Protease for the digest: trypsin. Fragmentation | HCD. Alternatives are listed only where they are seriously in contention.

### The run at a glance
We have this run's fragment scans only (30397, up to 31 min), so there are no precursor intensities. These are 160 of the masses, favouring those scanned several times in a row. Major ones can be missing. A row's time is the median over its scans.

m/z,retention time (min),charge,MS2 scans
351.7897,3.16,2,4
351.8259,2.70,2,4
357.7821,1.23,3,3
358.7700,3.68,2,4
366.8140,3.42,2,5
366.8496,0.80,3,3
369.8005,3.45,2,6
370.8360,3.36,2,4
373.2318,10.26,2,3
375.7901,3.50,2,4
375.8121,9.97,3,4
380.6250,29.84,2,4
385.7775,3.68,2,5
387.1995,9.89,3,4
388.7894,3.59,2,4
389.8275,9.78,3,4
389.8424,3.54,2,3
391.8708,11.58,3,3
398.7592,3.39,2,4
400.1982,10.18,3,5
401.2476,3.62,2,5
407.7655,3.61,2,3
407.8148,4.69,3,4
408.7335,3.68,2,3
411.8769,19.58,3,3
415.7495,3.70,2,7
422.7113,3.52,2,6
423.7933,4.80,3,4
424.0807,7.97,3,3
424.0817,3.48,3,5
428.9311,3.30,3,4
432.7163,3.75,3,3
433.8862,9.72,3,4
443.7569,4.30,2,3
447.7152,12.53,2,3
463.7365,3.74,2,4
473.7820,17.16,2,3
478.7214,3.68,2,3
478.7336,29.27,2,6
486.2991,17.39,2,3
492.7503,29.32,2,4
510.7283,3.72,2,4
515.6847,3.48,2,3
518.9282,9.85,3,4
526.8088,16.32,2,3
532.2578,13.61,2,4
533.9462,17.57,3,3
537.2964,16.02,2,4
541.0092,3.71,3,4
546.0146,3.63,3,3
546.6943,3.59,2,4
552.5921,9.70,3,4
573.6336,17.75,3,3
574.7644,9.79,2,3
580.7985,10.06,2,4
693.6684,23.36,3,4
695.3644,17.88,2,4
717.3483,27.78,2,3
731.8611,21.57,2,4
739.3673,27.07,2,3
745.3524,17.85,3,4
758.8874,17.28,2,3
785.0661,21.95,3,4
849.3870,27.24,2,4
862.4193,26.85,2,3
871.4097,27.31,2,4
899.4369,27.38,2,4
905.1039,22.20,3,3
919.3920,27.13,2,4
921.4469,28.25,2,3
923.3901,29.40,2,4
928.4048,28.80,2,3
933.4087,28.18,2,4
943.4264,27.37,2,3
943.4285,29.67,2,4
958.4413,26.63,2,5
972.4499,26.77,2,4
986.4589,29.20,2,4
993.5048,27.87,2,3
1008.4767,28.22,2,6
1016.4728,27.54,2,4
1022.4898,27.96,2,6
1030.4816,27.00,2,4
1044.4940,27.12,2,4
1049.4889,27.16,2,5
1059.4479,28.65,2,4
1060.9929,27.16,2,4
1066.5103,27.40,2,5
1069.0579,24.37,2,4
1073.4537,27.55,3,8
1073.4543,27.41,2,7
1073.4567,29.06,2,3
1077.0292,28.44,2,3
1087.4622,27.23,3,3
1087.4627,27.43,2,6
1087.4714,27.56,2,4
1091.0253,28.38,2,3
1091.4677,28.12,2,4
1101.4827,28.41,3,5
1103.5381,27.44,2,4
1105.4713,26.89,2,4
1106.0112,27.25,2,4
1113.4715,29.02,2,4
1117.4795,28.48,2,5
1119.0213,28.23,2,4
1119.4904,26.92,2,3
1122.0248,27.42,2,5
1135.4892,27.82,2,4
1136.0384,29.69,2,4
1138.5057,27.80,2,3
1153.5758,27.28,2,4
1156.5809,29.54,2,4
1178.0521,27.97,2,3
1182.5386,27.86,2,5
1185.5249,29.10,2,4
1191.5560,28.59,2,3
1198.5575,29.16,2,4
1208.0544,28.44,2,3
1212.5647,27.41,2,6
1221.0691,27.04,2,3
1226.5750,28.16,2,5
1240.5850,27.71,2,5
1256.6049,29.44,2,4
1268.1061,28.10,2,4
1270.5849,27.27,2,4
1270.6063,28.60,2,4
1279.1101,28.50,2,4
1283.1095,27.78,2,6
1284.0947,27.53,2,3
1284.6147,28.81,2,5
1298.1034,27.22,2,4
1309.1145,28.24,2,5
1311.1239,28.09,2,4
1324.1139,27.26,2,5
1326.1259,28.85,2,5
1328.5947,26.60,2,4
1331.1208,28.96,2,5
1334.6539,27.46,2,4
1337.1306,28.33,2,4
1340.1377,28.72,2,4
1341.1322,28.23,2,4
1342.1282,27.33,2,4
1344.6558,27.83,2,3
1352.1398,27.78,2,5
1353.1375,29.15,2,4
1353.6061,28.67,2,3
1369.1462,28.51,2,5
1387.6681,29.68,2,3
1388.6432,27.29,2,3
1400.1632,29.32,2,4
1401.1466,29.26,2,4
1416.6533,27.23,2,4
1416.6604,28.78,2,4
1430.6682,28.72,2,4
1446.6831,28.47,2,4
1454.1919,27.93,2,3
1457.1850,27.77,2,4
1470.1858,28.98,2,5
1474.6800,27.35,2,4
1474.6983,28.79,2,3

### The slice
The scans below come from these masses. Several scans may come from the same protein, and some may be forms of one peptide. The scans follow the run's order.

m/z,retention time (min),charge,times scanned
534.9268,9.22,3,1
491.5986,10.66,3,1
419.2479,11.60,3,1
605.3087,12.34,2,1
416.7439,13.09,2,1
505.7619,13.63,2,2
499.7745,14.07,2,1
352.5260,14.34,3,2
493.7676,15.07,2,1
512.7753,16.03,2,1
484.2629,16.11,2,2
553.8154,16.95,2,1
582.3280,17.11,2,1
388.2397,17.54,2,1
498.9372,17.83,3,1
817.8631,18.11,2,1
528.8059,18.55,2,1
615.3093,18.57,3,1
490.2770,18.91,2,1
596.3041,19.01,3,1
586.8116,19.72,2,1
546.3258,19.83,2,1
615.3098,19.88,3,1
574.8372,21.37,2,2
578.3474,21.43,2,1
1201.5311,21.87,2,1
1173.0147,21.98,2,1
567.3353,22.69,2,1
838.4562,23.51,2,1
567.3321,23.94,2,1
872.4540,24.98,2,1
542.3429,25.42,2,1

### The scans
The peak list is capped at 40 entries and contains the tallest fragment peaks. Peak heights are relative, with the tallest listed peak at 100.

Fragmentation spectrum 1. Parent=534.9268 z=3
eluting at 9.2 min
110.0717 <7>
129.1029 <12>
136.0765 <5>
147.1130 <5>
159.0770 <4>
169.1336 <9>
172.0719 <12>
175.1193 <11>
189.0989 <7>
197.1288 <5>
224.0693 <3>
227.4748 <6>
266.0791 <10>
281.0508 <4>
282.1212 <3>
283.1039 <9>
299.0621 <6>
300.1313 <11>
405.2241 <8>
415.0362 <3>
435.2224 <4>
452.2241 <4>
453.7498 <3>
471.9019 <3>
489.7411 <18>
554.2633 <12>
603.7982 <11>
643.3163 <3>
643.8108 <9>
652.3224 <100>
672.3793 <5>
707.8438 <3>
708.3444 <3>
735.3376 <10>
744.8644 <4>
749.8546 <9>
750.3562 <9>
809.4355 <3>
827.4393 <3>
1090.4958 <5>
ID: NGQPVESRPGEYNR 0.99
Interpreted peaks: immonium Y (136.0765), internal PV-CO (169.1336), b2 (172.0719), y1 (175.1193), internal PV (197.1288), b3-H2O (282.1212), b3-NH3 (283.1039), b3 (300.1313), y3 (452.2241), y8^2 (489.7411), y9^2 (554.2633), y10^2 (603.7982), y11-H2O^2 (643.3163), y11-NH3^2 (643.8108), y11^2 (652.3224), y12-NH3^2 (707.8438), y12-NH3^2 13C (708.3444), y6 (735.3376), y13^2 (744.8644), y9-NH3 (1090.4958)

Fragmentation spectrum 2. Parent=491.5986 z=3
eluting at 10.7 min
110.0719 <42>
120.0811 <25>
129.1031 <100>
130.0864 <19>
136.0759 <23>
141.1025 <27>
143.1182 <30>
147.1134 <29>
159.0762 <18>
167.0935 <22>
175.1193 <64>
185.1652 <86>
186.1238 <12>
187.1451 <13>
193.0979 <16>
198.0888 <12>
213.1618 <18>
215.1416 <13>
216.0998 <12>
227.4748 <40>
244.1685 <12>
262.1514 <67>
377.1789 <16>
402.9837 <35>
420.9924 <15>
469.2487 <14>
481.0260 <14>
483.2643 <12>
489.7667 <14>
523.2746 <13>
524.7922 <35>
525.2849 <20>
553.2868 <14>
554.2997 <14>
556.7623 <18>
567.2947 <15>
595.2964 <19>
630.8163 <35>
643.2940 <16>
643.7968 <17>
ID: VIAGSANNQLKDSR 0.85
Interpreted peaks: y1 (175.1193), a2 (185.1652), internal AGS-H2O (198.0888), b2 (213.1618), internal AGS (216.0998), y2 (262.1514), y3 (377.1789), y9^2 (523.2746), y11^2 (595.2964), y12^2 (630.8163)

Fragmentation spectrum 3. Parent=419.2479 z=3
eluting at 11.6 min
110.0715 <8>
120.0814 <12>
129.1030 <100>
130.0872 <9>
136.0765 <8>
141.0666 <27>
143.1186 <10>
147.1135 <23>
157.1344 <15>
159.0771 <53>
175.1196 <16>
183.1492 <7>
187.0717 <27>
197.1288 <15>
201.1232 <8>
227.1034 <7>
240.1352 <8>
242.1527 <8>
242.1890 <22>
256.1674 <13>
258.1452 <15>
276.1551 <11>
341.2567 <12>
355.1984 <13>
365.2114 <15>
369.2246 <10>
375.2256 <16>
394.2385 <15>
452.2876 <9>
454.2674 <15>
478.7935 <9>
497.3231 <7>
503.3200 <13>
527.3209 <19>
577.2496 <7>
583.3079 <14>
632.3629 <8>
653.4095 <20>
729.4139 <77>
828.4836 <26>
ID: GEIKVPEKVEK 0.99
Interpreted peaks: y1-H2O (129.1030), y1-NH3 (130.0872), y1 (147.1135), a2 (159.0771), b2 (187.0717), internal VP (197.1288), internal PE (227.1034), internal IK (242.1890), y2-H2O (258.1452), y2 (276.1551), internal IKV (341.2567), internal PEK (355.1984), y6^2 (365.2114), y3 (375.2256), internal KVPE (454.2674), y8^2 (478.7935), y4 (503.3200), b5 (527.3209), internal PEKVE (583.3079), y5 (632.3629), y6 (729.4139), y7 (828.4836)

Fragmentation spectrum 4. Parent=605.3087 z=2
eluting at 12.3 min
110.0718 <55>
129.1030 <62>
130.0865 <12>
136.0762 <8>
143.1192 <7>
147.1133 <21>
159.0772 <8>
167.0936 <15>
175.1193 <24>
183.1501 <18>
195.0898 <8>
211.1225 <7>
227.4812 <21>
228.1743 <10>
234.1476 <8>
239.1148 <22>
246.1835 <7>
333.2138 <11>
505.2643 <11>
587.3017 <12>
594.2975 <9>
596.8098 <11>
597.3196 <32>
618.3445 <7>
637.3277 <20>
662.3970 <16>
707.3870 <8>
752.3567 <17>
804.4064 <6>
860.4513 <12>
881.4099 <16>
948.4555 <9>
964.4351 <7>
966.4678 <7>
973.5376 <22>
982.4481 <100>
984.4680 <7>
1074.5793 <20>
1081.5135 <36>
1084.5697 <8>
ID: KVTEDYEGIR 0.99
Interpreted peaks: immonium Y (136.0762), y1 (175.1193), b2 (228.1743), y5 (637.3277), y6 (752.3567), y7 (881.4099), y8-H2O (964.4351), y8 (982.4481), y9 (1081.5135)

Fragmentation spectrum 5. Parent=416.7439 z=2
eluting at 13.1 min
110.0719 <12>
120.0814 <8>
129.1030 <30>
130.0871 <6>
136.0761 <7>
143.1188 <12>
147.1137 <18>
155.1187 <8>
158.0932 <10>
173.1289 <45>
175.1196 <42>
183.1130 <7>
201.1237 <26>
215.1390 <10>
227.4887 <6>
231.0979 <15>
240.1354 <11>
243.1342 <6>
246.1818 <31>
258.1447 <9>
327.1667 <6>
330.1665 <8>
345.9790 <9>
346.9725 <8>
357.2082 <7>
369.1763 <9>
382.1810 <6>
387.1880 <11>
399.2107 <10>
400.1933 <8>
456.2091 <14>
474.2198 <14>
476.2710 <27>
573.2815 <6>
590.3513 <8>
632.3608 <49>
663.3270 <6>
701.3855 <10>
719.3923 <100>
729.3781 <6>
ID: LSGVTEVK 0.99
Interpreted peaks: y1-H2O (129.1030), y1-NH3 (130.0871), y1 (147.1137), a2 (173.1289), b2-H2O (183.1130), b2 (201.1237), internal TE (231.0979), b3-H2O (240.1354), y2 (246.1818), b3 (258.1447), internal VTE (330.1665), internal GVTE (387.1880), y4 (476.2710), y6 (632.3608), y7-H2O (701.3855), y7 (719.3923)

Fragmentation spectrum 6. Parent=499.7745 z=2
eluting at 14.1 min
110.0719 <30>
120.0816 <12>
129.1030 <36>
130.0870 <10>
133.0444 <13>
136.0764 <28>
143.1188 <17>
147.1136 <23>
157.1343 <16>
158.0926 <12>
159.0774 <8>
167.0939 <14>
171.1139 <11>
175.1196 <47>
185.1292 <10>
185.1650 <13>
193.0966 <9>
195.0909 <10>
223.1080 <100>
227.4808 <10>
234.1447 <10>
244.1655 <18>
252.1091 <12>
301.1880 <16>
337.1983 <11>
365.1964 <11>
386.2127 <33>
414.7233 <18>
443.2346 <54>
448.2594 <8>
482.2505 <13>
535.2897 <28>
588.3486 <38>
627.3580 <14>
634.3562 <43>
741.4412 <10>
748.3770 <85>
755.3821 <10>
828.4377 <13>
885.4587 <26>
ID: LGGHVSFGPK 0.99
Interpreted peaks: immonium H (110.0719), immonium F (120.0816), y1-H2O (129.1030), y1-NH3 (130.0870), a2 (143.1188), y1 (147.1136), b2 (171.1139), y2 (244.1655), internal GGH (252.1091), y3 (301.1880), a4 (337.1983), b4 (365.1964), y7^2 (386.2127), y8^2 (414.7233), y9^2 (443.2346), y4 (448.2594), y5 (535.2897), y6 (634.3562), b8 (755.3821), y8 (828.4377), y9 (885.4587)

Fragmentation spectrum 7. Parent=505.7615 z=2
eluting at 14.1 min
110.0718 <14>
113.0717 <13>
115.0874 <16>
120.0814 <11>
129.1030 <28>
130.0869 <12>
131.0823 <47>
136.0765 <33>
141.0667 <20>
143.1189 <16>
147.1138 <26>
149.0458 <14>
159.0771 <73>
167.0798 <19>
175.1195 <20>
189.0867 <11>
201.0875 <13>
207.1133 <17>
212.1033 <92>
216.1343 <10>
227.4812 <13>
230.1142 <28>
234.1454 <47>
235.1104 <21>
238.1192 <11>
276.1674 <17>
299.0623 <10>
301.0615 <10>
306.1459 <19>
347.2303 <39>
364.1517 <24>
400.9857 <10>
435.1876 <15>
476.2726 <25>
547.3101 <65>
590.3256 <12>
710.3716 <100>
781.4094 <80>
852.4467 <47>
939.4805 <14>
ID: ASAAYAELSK 0.99
Interpreted peaks: y1-H2O (129.1030), y1-NH3 (130.0869), a2 (131.0823), immonium Y (136.0765), b2-H2O (141.0667), y1 (147.1138), b2 (159.0771), internal AE (201.0875), internal AY-CO (207.1133), b3-H2O (212.1033), y2-H2O (216.1343), b3 (230.1142), y2 (234.1454), internal AY (235.1104), internal AAY (306.1459), y3 (347.2303), internal YAE (364.1517), internal AYAE (435.1876), y4 (476.2726), y5 (547.3101), y6 (710.3716), y7 (781.4094), y8 (852.4467), y9 (939.4805)

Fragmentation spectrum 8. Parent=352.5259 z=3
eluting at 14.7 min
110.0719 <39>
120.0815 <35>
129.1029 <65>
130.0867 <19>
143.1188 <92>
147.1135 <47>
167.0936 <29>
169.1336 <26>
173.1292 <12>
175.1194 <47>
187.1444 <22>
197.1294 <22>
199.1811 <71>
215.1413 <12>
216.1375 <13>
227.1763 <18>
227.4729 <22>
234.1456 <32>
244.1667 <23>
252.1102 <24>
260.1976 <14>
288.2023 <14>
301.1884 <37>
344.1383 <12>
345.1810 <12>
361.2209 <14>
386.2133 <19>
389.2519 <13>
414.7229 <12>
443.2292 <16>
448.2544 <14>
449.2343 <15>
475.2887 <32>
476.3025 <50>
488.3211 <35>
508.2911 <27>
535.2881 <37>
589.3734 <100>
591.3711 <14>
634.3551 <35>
Against scan 6, this peptide measures about 57.02 Da heavier. Recurring here: that scan's y2, y3, y4, y5, y6, y7^2, y8^2 and y9^2.
ID: (+57.02)-LGGHVSFGPK 0.65; LGGH(+57.02)VSFGPK 0.05
Interpreted peaks, taking the likeliest candidate: immonium H (110.0719), immonium F (120.0815), y1-H2O (129.1029), y1-NH3 (130.0867), a1 (143.1188), y1 (147.1135), y2 (244.1667), internal GGH (252.1102), y3 (301.1884), y7^2 (386.2133), y8^2 (414.7229), y9^2 (443.2292), y4 (448.2544), y5 (535.2881), y6 (634.3551)

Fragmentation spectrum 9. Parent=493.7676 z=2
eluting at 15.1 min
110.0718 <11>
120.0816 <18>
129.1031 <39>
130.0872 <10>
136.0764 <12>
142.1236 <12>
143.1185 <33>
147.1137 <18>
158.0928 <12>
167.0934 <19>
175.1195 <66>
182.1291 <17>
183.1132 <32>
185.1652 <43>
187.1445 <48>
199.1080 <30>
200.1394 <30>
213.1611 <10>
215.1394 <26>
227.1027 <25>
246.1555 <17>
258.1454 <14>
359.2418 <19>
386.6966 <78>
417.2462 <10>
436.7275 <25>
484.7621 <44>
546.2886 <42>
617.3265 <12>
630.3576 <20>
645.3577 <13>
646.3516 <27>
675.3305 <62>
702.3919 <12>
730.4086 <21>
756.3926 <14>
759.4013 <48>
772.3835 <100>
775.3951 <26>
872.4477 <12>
ID: QQLEELAR 0.80
Interpreted peaks: y1-NH3 (158.0928), y1 (175.1195), y2 (246.1555), y3 (359.2418), precursor-H2O^2 (484.7621), y5 (617.3265), y6 (730.4086)

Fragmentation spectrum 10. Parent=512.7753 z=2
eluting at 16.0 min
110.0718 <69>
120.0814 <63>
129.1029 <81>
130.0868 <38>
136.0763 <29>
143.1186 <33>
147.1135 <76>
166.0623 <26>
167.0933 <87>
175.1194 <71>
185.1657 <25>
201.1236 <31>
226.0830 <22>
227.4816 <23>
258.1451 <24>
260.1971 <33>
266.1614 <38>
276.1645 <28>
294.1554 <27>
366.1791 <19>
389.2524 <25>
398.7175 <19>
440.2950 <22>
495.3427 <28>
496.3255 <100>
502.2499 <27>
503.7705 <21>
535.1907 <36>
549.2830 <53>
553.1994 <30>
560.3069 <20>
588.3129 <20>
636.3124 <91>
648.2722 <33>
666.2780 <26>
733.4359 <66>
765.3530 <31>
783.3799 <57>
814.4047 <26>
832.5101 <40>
ID: DLHVAID(+57.02)GK 0.60
Interpreted peaks: immonium H (110.0718), y1-H2O (129.1029), y1-NH3 (130.0868), y1 (147.1135), a2 (201.1236), b3 (366.1791), y7^2 (398.7175), precursor-H2O^2 (503.7705), y5 (560.3069)

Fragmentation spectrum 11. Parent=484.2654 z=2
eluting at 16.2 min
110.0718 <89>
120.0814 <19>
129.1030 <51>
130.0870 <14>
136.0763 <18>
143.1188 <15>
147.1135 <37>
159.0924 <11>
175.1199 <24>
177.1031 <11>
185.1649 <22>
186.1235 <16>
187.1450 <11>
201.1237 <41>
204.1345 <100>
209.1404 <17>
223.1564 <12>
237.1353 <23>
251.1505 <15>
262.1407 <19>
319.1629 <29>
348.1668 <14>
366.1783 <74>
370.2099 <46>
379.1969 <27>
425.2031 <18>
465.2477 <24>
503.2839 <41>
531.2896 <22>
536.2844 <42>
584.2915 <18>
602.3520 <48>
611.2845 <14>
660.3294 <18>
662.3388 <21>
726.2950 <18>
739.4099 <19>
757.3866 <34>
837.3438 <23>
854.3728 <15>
ID: DLHVAIDGK 0.99
Interpreted peaks: immonium H (110.0718), y1-H2O (129.1030), y1-NH3 (130.0870), y1 (147.1135), y2-H2O (186.1235), a2 (201.1237), y2 (204.1345), internal HV-CO (209.1404), internal LH-CO (223.1564), internal HV (237.1353), internal LH (251.1505), y3 (319.1629), b3-H2O (348.1668), b3 (366.1783), y7^2 (370.2099), b4 (465.2477), y5 (503.2839), b5 (536.2844), y6 (602.3520), y7 (739.4099)

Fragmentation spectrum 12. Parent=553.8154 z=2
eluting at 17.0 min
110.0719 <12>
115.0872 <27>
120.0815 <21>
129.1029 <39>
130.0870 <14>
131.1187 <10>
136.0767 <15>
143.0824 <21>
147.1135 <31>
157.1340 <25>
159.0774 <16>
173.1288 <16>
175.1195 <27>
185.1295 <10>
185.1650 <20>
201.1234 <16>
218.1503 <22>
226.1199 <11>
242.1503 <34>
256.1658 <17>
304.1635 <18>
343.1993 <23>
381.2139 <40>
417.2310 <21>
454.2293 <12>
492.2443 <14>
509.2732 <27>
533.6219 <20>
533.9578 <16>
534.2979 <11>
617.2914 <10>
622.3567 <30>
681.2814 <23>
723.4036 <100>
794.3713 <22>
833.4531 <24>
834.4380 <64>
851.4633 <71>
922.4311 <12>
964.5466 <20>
ID: AAIQTLQYAK 0.99
Interpreted peaks: a2 (115.0872), y1-H2O (129.1029), y1-NH3 (130.0870), immonium Y (136.0767), b2 (143.0824), y1 (147.1135), internal AI-CO (157.1340), internal AI (185.1295), y2-NH3 (201.1234), y2 (218.1503), internal IQ (242.1503), b3 (256.1658), internal IQT (343.1993), y3 (381.2139), y7-H2O^2 (417.2310), y4-NH3 (492.2443), y4 (509.2732), y5 (622.3567), y6 (723.4036), y7-H2O (833.4531), y7-NH3 (834.4380), y7 (851.4633), y8 (964.5466)

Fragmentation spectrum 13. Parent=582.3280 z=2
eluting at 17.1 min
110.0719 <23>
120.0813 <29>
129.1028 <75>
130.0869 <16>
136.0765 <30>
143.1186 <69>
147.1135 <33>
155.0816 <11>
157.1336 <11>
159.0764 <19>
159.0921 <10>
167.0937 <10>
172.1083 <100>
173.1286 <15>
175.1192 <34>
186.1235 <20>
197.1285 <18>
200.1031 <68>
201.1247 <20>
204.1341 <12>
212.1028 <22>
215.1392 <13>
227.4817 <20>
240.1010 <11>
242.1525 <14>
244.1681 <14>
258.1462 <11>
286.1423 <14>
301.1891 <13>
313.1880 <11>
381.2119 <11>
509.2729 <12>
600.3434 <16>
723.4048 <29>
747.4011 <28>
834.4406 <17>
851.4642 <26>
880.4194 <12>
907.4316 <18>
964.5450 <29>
Against scan 12, this peptide measures about 57.03 Da heavier. Shared peaks include scan 12's y1, y3, y4, y6, y7 and y8. Moved by the same mass: that scan's b2 to 200.1031, b3 to 313.1880.
ID: (+57.02)-AAIQTLQYAK 0.70
Interpreted peaks: y1-H2O (129.1028), y1-NH3 (130.0869), immonium Y (136.0765), y1 (147.1135), a2 (172.1083), internal TL-H2O (197.1285), b2 (200.1031), y2-NH3 (201.1247), internal TL (215.1392), internal IQ (242.1525), b3 (313.1880), y3 (381.2119), y4 (509.2729), y6 (723.4048), y7-NH3 (834.4406), y7 (851.4642), y8 (964.5450)

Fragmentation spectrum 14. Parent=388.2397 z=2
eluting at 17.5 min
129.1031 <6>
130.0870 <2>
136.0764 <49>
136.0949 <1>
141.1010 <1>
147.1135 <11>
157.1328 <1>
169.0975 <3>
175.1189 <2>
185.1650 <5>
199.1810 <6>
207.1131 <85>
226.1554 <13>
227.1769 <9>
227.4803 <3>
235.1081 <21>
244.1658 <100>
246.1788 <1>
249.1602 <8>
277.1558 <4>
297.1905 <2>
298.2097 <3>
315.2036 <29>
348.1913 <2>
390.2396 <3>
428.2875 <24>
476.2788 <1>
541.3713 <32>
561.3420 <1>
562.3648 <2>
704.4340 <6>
ID: AYILAPK 0.99
Interpreted peaks: y1-H2O (129.1031), y1-NH3 (130.0870), immonium Y (136.0764), internal AP-CO (141.1010), y1 (147.1135), internal AP (169.0975), internal IL-CO (199.1810), a2 (207.1131), y2-H2O (226.1554), internal IL (227.1769), b2 (235.1081), y2 (244.1658), internal YI-CO (249.1602), internal YI (277.1558), y3-H2O (297.1905), y3 (315.2036), b3 (348.1913), internal YIL (390.2396), y4 (428.2875), y5 (541.3713), y6 (704.4340)

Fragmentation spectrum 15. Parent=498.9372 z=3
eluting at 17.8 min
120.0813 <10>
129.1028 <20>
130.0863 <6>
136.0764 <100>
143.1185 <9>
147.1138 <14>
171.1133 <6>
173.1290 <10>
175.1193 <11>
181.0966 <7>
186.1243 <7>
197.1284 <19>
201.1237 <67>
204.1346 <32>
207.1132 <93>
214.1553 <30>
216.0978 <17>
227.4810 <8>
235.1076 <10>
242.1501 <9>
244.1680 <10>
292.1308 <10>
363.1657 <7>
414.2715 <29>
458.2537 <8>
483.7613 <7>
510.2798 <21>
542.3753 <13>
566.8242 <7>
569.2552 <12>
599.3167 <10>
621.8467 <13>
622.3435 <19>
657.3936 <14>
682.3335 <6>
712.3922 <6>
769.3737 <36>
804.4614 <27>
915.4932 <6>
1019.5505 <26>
ID: AYQISQFDKPIGK 0.99
Interpreted peaks: immonium F (120.0813), y1-H2O (129.1028), y1-NH3 (130.0863), immonium Y (136.0764), internal IG-CO (143.1185), y1 (147.1138), internal IG (171.1133), internal IS-CO (173.1290), y2-H2O (186.1243), internal IS (201.1237), y2 (204.1346), a2 (207.1132), internal QI-CO (214.1553), internal SQ (216.0978), b2 (235.1076), internal QI (242.1501), internal YQ (292.1308), b3 (363.1657), y4 (414.2715), y8-NH3^2 (458.2537), y9^2 (510.2798), y10^2 (566.8242), y11-H2O^2 (621.8467), y11-NH3^2 (622.3435), y6 (657.3936), y12^2 (712.3922), y7 (804.4614), y8-NH3 (915.4932), y9 (1019.5505)

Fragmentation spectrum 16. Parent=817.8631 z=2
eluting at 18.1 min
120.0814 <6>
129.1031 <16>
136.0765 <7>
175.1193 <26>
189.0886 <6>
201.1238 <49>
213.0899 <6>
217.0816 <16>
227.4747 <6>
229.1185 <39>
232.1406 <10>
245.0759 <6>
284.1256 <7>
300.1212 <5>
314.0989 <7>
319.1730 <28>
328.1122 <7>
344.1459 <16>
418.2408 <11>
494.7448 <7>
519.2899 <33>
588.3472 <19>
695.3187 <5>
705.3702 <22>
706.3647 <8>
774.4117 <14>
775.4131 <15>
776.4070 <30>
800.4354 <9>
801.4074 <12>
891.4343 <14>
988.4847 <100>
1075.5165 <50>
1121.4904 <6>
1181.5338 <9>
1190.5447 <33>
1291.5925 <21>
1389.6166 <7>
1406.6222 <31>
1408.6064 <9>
ID: VEDTDSPDAWTVSGR 0.99
Interpreted peaks: y1 (175.1193), internal DT-CO (189.0886), a2 (201.1238), internal DT (217.0816), b2 (229.1185), y2 (232.1406), internal ED (245.0759), internal PDA (284.1256), internal DSP (300.1212), y3 (319.1730), b3 (344.1459), y4 (418.2408), y9^2 (494.7448), y5 (519.2899), y6 (705.3702), y7 (776.4070), y8 (891.4343), y9 (988.4847), y10 (1075.5165), y11 (1190.5447), y12 (1291.5925), y13 (1406.6222)

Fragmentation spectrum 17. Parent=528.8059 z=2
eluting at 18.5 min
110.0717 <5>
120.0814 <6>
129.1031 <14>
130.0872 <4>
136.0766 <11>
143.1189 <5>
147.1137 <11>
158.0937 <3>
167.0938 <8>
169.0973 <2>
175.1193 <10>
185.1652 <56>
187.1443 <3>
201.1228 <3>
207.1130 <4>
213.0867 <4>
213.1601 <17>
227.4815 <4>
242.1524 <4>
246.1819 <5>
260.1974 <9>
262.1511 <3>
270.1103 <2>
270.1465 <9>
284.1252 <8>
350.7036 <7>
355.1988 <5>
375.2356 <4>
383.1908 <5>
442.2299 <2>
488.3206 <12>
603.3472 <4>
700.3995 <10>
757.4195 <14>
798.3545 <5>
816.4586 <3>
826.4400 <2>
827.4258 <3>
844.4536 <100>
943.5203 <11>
ID: IVSGPDIISR 0.99
Interpreted peaks: y1-NH3 (158.0937), y1 (175.1193), a2 (185.1652), internal IS (201.1228), internal PD (213.0867), b2 (213.1601), y2 (262.1511), internal GPD (270.1103), y6^2 (350.7036), y3 (375.2356), internal GPDI (383.1908), y4 (488.3206), y5 (603.3472), y6 (700.3995), y7 (757.4195), y8-H2O (826.4400), y8-NH3 (827.4258), y8 (844.4536), y9 (943.5203)

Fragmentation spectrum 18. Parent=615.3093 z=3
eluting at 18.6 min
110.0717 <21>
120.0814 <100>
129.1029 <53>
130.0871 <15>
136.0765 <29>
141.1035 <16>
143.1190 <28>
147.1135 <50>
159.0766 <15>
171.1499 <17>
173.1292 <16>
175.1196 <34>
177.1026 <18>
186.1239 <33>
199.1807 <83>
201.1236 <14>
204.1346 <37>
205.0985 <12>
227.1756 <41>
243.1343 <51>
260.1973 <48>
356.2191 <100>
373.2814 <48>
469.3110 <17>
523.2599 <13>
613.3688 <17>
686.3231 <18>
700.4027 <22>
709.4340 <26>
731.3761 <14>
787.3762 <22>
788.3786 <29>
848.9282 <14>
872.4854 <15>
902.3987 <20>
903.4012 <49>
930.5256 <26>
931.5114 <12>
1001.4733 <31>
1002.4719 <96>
ID: FGDSITTD(+57.02)HISPAGAIGK 0.10; FGDSITTDH(+57.02)ISPAGAIGK 0.10; FGD(+57.02)SITTDHISPAGAIGK 0.10
Interpreted peaks, taking the likeliest candidate: immonium H (110.0717), immonium F (120.0814), y1-H2O (129.1029), y1-NH3 (130.0871), y1 (147.1135), a2 (177.1026), y2-H2O (186.1239), y2 (204.1346), b2 (205.0985), y7 (613.3688), y8 (700.4027), y17^2 (848.9282)

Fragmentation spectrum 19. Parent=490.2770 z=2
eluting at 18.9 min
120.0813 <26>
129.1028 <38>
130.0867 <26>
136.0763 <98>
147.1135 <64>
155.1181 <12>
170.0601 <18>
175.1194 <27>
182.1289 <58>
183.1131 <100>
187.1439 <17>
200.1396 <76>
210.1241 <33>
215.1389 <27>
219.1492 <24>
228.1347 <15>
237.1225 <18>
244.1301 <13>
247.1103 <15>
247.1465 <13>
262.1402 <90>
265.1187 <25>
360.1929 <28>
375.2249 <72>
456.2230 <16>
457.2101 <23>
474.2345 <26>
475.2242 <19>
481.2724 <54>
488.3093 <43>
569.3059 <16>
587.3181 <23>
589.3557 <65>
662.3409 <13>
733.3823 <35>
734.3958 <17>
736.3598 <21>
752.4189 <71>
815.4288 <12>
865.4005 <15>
ID: QVYTILDK 0.99
Interpreted peaks: y1-H2O (129.1028), y1-NH3 (130.0867), immonium Y (136.0763), y1 (147.1135), internal TI-CO (187.1439), a2 (200.1396), b2-H2O (210.1241), internal TI (215.1389), b2 (228.1347), internal YT-CO (237.1225), y2-H2O (244.1301), internal YT-H2O (247.1103), y2 (262.1402), internal YT (265.1187), y3 (375.2249), b4-H2O (474.2345), b4-NH3 (475.2242), precursor-H2O^2 (481.2724), y4 (488.3093), b5-H2O (587.3181), y5 (589.3557), y6 (752.4189), b7-H2O (815.4288)

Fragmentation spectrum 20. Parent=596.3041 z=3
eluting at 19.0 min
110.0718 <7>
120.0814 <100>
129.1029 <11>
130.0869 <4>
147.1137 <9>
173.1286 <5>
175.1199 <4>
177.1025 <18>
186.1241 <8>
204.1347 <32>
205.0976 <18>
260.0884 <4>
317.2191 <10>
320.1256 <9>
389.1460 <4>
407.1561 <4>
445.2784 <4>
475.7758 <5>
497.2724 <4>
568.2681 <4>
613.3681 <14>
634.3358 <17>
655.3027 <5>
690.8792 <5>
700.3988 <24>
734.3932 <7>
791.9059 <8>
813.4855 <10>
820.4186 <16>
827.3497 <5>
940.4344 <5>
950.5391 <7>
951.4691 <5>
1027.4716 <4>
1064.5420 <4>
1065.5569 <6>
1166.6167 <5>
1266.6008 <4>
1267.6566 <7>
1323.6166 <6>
ID: FGDSITTDHISPAGAIGK 0.99
Interpreted peaks: immonium H (110.0718), immonium F (120.0814), y1-H2O (129.1029), y1-NH3 (130.0869), y1 (147.1137), a2 (177.1025), y2-H2O (186.1241), y2 (204.1347), b2 (205.0976), internal GDS (260.0884), y3 (317.2191), b3 (320.1256), b4-H2O (389.1460), b4 (407.1561), y5 (445.2784), y10^2 (475.7758), y7 (613.3681), y13^2 (634.3358), y14^2 (690.8792), y8 (700.3988), y15^2 (734.3932), y16^2 (791.9059), y9 (813.4855), y17^2 (820.4186), y10 (950.5391), y12 (1166.6167), y13 (1267.6566)

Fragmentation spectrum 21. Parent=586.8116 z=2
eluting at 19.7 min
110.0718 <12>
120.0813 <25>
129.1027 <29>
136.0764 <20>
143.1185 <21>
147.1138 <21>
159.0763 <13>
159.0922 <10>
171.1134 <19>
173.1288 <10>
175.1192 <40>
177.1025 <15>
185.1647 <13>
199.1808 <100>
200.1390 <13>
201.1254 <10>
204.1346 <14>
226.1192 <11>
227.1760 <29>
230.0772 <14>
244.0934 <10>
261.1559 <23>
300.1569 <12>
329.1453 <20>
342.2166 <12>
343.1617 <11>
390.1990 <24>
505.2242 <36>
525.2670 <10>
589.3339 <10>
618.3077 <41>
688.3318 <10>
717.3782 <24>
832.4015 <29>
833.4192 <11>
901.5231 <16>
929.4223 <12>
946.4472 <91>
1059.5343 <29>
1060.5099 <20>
ID: ILNDVLDEGGK 0.99
Interpreted peaks: y1-H2O (129.1027), y1 (147.1138), a2 (199.1808), y2 (204.1346), b2 (227.1760), internal ND (230.0772), internal EGG (244.0934), y3 (261.1559), internal NDV (329.1453), internal LND (343.1617), y4 (390.1990), y5 (505.2242), y6 (618.3077), y7 (717.3782), y8 (832.4015), y9-NH3 (929.4223), y9 (946.4472), y10 (1059.5343)

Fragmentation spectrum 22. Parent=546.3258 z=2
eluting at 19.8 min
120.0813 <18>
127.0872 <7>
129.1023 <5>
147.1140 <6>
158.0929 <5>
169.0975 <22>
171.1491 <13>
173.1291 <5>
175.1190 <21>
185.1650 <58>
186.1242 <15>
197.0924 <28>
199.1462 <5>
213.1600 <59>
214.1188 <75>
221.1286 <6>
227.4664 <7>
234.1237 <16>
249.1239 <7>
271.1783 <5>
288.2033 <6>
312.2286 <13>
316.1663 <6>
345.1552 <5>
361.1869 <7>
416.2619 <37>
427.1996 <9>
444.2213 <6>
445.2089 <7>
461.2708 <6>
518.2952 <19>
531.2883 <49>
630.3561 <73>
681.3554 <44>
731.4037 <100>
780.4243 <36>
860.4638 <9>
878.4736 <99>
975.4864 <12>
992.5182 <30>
ID: VLVVYGGGSIK 0.99
Interpreted peaks: y1-H2O (129.1023), y1 (147.1140), a2 (185.1650), b2 (213.1600), b3 (312.2286), y5 (461.2708), y6 (518.2952), y7 (681.3554), y8 (780.4243)

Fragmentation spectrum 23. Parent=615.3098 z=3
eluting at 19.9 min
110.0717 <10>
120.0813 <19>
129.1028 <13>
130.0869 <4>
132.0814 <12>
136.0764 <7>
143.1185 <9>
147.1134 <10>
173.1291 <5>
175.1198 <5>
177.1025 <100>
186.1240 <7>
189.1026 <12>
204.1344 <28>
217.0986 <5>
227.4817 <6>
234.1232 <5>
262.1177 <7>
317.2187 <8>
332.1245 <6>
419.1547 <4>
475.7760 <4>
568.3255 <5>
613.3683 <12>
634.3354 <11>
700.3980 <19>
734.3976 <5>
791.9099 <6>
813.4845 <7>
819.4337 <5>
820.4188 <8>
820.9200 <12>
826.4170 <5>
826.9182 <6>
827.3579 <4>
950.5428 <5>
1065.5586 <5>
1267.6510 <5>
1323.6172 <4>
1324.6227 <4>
Compared with scan 20, the neutral mass is about 57.02 Da heavier. Recurring here: that scan's y9, y10, y10^2, y13, y13^2, y15^2, y16^2 and y17^2. Moved by the same mass: scan 20's b2 to 262.1177.
ID: (+57.02)-FGDSITTDHISPAGAIGK 0.80
Interpreted peaks: immonium H (110.0717), immonium F (120.0813), y1-H2O (129.1028), y1-NH3 (130.0869), y1 (147.1134), a1 (177.1025), y2-H2O (186.1240), y2 (204.1344), a2 (234.1232), b2 (262.1177), y3 (317.2187), y10^2 (475.7760), y7 (613.3683), y13^2 (634.3354), y8 (700.3980), y15^2 (734.3976), y16^2 (791.9099), y9 (813.4845), y17^2 (820.4188), y17^2 13C (820.9200), y10 (950.5428), y11 (1065.5586), y13 (1267.6510)

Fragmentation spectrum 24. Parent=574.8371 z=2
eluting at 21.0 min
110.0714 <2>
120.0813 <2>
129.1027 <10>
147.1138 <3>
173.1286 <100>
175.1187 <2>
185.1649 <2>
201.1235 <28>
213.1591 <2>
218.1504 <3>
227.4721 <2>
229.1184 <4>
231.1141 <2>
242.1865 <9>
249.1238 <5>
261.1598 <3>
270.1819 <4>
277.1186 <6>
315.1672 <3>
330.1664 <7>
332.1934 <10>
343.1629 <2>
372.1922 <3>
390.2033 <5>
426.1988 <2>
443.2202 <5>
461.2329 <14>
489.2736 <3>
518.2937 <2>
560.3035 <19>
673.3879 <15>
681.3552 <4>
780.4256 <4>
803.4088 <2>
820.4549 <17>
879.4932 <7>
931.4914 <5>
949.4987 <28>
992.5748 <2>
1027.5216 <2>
ID: (+57.02)-VLVVYGGGSIK 0.40
Interpreted peaks: a1 (129.1027), y1 (147.1138), a2 (242.1865), b2 (270.1819), y6 (518.2937), y7 (681.3552), y8 (780.4256), y9 (879.4932), y10 (992.5748)

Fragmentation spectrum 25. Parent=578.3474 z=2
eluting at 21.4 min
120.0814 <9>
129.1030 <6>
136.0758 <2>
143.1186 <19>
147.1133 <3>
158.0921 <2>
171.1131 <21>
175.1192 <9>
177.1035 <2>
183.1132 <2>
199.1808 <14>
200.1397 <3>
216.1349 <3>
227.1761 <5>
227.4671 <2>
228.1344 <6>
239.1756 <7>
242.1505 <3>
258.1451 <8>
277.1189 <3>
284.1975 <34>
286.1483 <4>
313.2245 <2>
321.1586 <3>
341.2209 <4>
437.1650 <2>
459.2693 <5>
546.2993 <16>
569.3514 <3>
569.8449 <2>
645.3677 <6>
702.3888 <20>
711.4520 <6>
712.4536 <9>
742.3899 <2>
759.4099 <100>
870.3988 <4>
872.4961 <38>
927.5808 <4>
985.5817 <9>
ID: GILLGGVSGVQR 0.99
Interpreted peaks: a2 (143.1186), y1-NH3 (158.0921), b2 (171.1131), y1 (175.1192), internal IL-CO (199.1808), internal VQ-CO (200.1397), internal IL (227.1761), internal VQ (228.1344), b3 (284.1975), y2-NH3 (286.1483), internal LLGG (341.2209), y4 (459.2693), y5 (546.2993), y6 (645.3677), y7 (702.3888), y8-NH3 (742.3899), y8 (759.4099), y9 (872.4961), y10 (985.5817)

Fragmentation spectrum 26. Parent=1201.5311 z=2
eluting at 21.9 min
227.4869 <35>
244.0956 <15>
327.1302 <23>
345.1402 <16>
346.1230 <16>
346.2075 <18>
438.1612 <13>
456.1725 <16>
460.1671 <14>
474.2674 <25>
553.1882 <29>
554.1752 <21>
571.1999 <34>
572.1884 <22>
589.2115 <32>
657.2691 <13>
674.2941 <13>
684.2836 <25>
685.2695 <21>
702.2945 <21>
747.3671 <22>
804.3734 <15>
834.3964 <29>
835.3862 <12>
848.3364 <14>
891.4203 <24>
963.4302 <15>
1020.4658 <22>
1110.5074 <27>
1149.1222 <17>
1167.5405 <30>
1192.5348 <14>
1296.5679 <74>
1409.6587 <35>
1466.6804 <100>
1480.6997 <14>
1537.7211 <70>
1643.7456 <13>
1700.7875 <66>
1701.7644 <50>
ID: ENTEDIYAGIEFESGSE(+57.02)QAQK 0.45; ENTEDIYAGIEFE(+57.02)SGSEQAQK 0.15; ENTEDIYAGIE(+57.02)FESGSEQAQK 0.15
Interpreted peaks, taking the likeliest candidate: b2 (244.0956), b3-H2O (327.1302), b3 (345.1402), internal TED (346.1230), y3 (346.2075), b4-H2O (456.1725), internal NTED (460.1671), y4 (474.2674), b5-H2O (571.1999), b5-NH3 (572.1884), b5 (589.2115), b6-H2O (684.2836), b6-NH3 (685.2695), b6 (702.2945), y6 (747.3671), y7 (804.3734), b7-NH3 (848.3364), y8 (891.4203), y9 (1020.4658), y10 (1167.5405), precursor-H2O^2 (1192.5348), y11 (1296.5679), y12 (1409.6587), y13 (1466.6804), y14 (1537.7211), y15 (1700.7875)

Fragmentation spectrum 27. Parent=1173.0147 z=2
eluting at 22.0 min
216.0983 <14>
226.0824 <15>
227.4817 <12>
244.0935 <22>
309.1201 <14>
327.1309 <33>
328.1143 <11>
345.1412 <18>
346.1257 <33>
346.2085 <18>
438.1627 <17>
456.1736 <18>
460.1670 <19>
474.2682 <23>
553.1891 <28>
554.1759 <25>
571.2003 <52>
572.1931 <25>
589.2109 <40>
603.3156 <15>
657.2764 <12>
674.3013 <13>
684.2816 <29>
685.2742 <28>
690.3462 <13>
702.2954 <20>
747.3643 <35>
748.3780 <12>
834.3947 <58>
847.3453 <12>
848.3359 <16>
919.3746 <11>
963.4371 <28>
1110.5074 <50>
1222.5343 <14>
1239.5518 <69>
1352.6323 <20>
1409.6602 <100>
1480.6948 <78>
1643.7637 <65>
ID: ENTEDIYAGIEFESGSEQAQK 0.90
Interpreted peaks: a2 (216.0983), b2-H2O (226.0824), b2 (244.0935), b3-H2O (327.1309), b3-NH3 (328.1143), b3 (345.1412), internal TED (346.1257), y3 (346.2085), b4-H2O (456.1736), internal NTED (460.1670), y4 (474.2682), b5-H2O (571.2003), b5 (589.2109), y5 (603.3156), a6 (674.3013), b6-H2O (684.2816), b6-NH3 (685.2742), y6 (690.3462), b6 (702.2954), y7 (747.3643), y8 (834.3947), b7-H2O (847.3453), b7-NH3 (848.3359), b8-NH3 (919.3746), y9 (963.4371), y10 (1110.5074), y11-NH3 (1222.5343), y11 (1239.5518), y12 (1352.6323), y13 (1409.6602), y14 (1480.6948), y15 (1643.7637)

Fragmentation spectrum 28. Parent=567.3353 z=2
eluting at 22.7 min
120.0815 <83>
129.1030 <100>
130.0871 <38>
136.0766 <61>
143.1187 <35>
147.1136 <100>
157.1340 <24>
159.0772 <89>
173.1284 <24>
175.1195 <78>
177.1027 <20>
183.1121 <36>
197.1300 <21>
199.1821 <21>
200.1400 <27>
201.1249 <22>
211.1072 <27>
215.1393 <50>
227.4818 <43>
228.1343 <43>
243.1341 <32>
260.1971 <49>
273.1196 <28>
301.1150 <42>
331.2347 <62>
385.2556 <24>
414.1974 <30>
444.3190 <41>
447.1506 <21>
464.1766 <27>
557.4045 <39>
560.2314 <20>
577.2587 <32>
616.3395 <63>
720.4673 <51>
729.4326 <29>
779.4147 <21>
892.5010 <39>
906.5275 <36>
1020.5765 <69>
ID: INE(+57.02)YLIAIK 0.90
Interpreted peaks: y1-H2O (129.1030), y1-NH3 (130.0871), immonium Y (136.0766), y1 (147.1136), a2 (200.1400), b2-NH3 (211.1072), b2 (228.1343), y2 (260.1971), internal NE(+57.02)-CO (273.1196), internal NE(+57.02) (301.1150), y3 (331.2347), b3 (414.1974), y4 (444.3190), internal NE(+57.02)Y (464.1766), y5 (557.4045), b4-NH3 (560.2314), b4 (577.2587), y6 (720.4673), y7 (906.5275), y8 (1020.5765)

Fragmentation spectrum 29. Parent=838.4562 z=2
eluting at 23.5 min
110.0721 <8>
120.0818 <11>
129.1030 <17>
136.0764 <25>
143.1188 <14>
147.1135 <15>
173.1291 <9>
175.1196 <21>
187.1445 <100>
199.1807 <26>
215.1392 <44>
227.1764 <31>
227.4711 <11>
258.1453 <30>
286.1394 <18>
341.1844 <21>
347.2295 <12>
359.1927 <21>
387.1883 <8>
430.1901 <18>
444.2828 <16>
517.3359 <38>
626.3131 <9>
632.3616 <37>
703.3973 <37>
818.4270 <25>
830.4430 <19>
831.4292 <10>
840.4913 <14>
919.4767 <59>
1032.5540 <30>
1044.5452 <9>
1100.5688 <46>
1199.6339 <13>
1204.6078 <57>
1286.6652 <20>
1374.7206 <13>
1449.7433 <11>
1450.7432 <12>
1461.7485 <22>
ID: ILYSVGNVQEEVGLR 0.90
Interpreted peaks: immonium Y (136.0764), y1 (175.1196), a2 (199.1807), b2 (227.1764), internal EVG (286.1394), y7 (830.4430), y10 (1100.5688), y11 (1199.6339), y12 (1286.6652), y13 (1449.7433), y13 13C (1450.7432)

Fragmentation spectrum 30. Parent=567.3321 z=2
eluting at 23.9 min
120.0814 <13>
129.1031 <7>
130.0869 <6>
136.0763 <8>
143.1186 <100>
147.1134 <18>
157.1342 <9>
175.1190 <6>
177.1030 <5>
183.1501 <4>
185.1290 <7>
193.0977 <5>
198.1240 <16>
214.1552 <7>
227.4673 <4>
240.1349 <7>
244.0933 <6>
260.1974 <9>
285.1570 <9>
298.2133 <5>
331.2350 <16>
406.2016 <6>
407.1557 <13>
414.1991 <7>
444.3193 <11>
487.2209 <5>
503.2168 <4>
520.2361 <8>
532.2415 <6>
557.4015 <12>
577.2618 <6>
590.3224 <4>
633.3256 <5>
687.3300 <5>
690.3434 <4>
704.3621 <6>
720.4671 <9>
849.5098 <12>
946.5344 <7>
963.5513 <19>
Same precursor as scan 28. A modification may sit on another residue here, which would move the fragments between the two sites. The peaks in common include scan 28's b3, b4, y1, y2, y3, y4, y5 and y6.
ID: (+57.02)-INEYLIAIK 0.90
Interpreted peaks: y1-H2O (129.1031), y1-NH3 (130.0869), immonium Y (136.0763), a1 (143.1186), y1 (147.1134), internal IA-CO (157.1342), internal IA (185.1290), internal NE (244.0933), y2 (260.1974), b2 (285.1570), internal LIA (298.2133), y3 (331.2350), internal NEY (407.1557), b3 (414.1991), y4 (444.3193), y5 (557.4015), b4 (577.2618), b5 (690.3434), y6 (720.4671), y7 (849.5098), y8-NH3 (946.5344), y8 (963.5513)

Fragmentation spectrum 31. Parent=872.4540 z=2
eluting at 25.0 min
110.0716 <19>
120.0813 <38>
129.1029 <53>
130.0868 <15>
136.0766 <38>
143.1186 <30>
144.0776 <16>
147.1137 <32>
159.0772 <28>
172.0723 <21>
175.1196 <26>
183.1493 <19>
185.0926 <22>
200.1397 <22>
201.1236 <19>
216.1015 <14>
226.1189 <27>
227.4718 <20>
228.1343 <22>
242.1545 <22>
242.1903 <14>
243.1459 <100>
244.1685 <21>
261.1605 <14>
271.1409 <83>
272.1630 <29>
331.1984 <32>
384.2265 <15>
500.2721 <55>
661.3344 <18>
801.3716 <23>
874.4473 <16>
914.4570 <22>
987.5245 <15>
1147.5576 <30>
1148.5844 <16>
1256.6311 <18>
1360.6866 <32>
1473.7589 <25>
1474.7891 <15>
ID: (+57.02)-NVLGGVC(+57.02)LNVGC(+57.02)IPSK 0.85
Interpreted peaks: y1-H2O (129.1029), y1-NH3 (130.0868), a1 (144.0776), y1 (147.1137), b1 (172.0723), internal PS (185.0926), internal LN-CO (200.1397), internal LN (228.1343), a2 (243.1459), b2 (271.1409), y3 (331.1984), b3 (384.2265), y6 (661.3344), y8 (874.4473), y9 (987.5245), y10 (1147.5576), y13 (1360.6866), y14 (1473.7589)

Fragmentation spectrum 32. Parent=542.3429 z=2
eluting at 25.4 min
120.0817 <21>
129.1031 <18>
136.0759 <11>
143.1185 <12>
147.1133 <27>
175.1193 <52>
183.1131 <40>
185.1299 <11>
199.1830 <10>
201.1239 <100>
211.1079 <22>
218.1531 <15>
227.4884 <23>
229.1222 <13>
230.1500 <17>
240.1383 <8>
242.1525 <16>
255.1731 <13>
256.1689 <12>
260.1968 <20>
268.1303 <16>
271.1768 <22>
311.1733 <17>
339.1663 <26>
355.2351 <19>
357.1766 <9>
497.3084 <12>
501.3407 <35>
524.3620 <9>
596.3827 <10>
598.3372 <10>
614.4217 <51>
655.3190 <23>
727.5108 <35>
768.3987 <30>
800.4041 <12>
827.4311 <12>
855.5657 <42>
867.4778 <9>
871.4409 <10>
ID: EVGAIIAAVLK 0.99
Interpreted peaks: y1-H2O (129.1031), y1 (147.1133), internal AI (185.1299), a2 (201.1239), b2-H2O (211.1079), b2 (229.1222), internal GAI (242.1525), y2 (260.1968), b3-H2O (268.1303), b4-H2O (339.1663), internal GAII (355.2351), b4 (357.1766), y5 (501.3407), y6 (614.4217), y7 (727.5108), y9 (855.5657)

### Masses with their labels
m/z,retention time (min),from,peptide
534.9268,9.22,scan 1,NGQPVESRPGEYNR
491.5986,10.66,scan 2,VIAGSANNQLKDSR
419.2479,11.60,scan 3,GEIKVPEKVEK
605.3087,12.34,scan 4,KVTEDYEGIR
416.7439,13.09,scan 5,LSGVTEVK
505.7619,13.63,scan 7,ASAAYAELSK
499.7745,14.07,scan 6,LGGHVSFGPK
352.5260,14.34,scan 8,(+57.02)-LGGHVSFGPK (uncertain)
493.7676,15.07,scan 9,QQLEELAR (uncertain)
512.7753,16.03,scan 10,DLHVAID(+57.02)GK (uncertain)
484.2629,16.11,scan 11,DLHVAIDGK
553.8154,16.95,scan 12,AAIQTLQYAK
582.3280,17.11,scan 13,(+57.02)-AAIQTLQYAK (uncertain)
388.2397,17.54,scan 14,AYILAPK
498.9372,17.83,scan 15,AYQISQFDKPIGK
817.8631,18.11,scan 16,VEDTDSPDAWTVSGR
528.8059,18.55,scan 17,IVSGPDIISR
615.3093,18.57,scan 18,FGDSITTD(+57.02)HISPAGAIGK (only a guess)
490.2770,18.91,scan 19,QVYTILDK
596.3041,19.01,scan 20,FGDSITTDHISPAGAIGK
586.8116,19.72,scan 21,ILNDVLDEGGK
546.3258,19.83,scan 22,VLVVYGGGSIK
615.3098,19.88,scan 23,(+57.02)-FGDSITTDHISPAGAIGK (uncertain)
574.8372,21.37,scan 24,(+57.02)-VLVVYGGGSIK (only a guess)
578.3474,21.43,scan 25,GILLGGVSGVQR
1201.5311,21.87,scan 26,ENTEDIYAGIEFESGSE(+57.02)QAQK (only a guess)
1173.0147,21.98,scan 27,ENTEDIYAGIEFESGSEQAQK
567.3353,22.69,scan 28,INE(+57.02)YLIAIK
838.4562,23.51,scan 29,ILYSVGNVQEEVGLR
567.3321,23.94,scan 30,(+57.02)-INEYLIAIK
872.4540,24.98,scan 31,(+57.02)-NVLGGVC(+57.02)LNVGC(+57.02)IPSK
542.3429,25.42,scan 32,EVGAIIAAVLK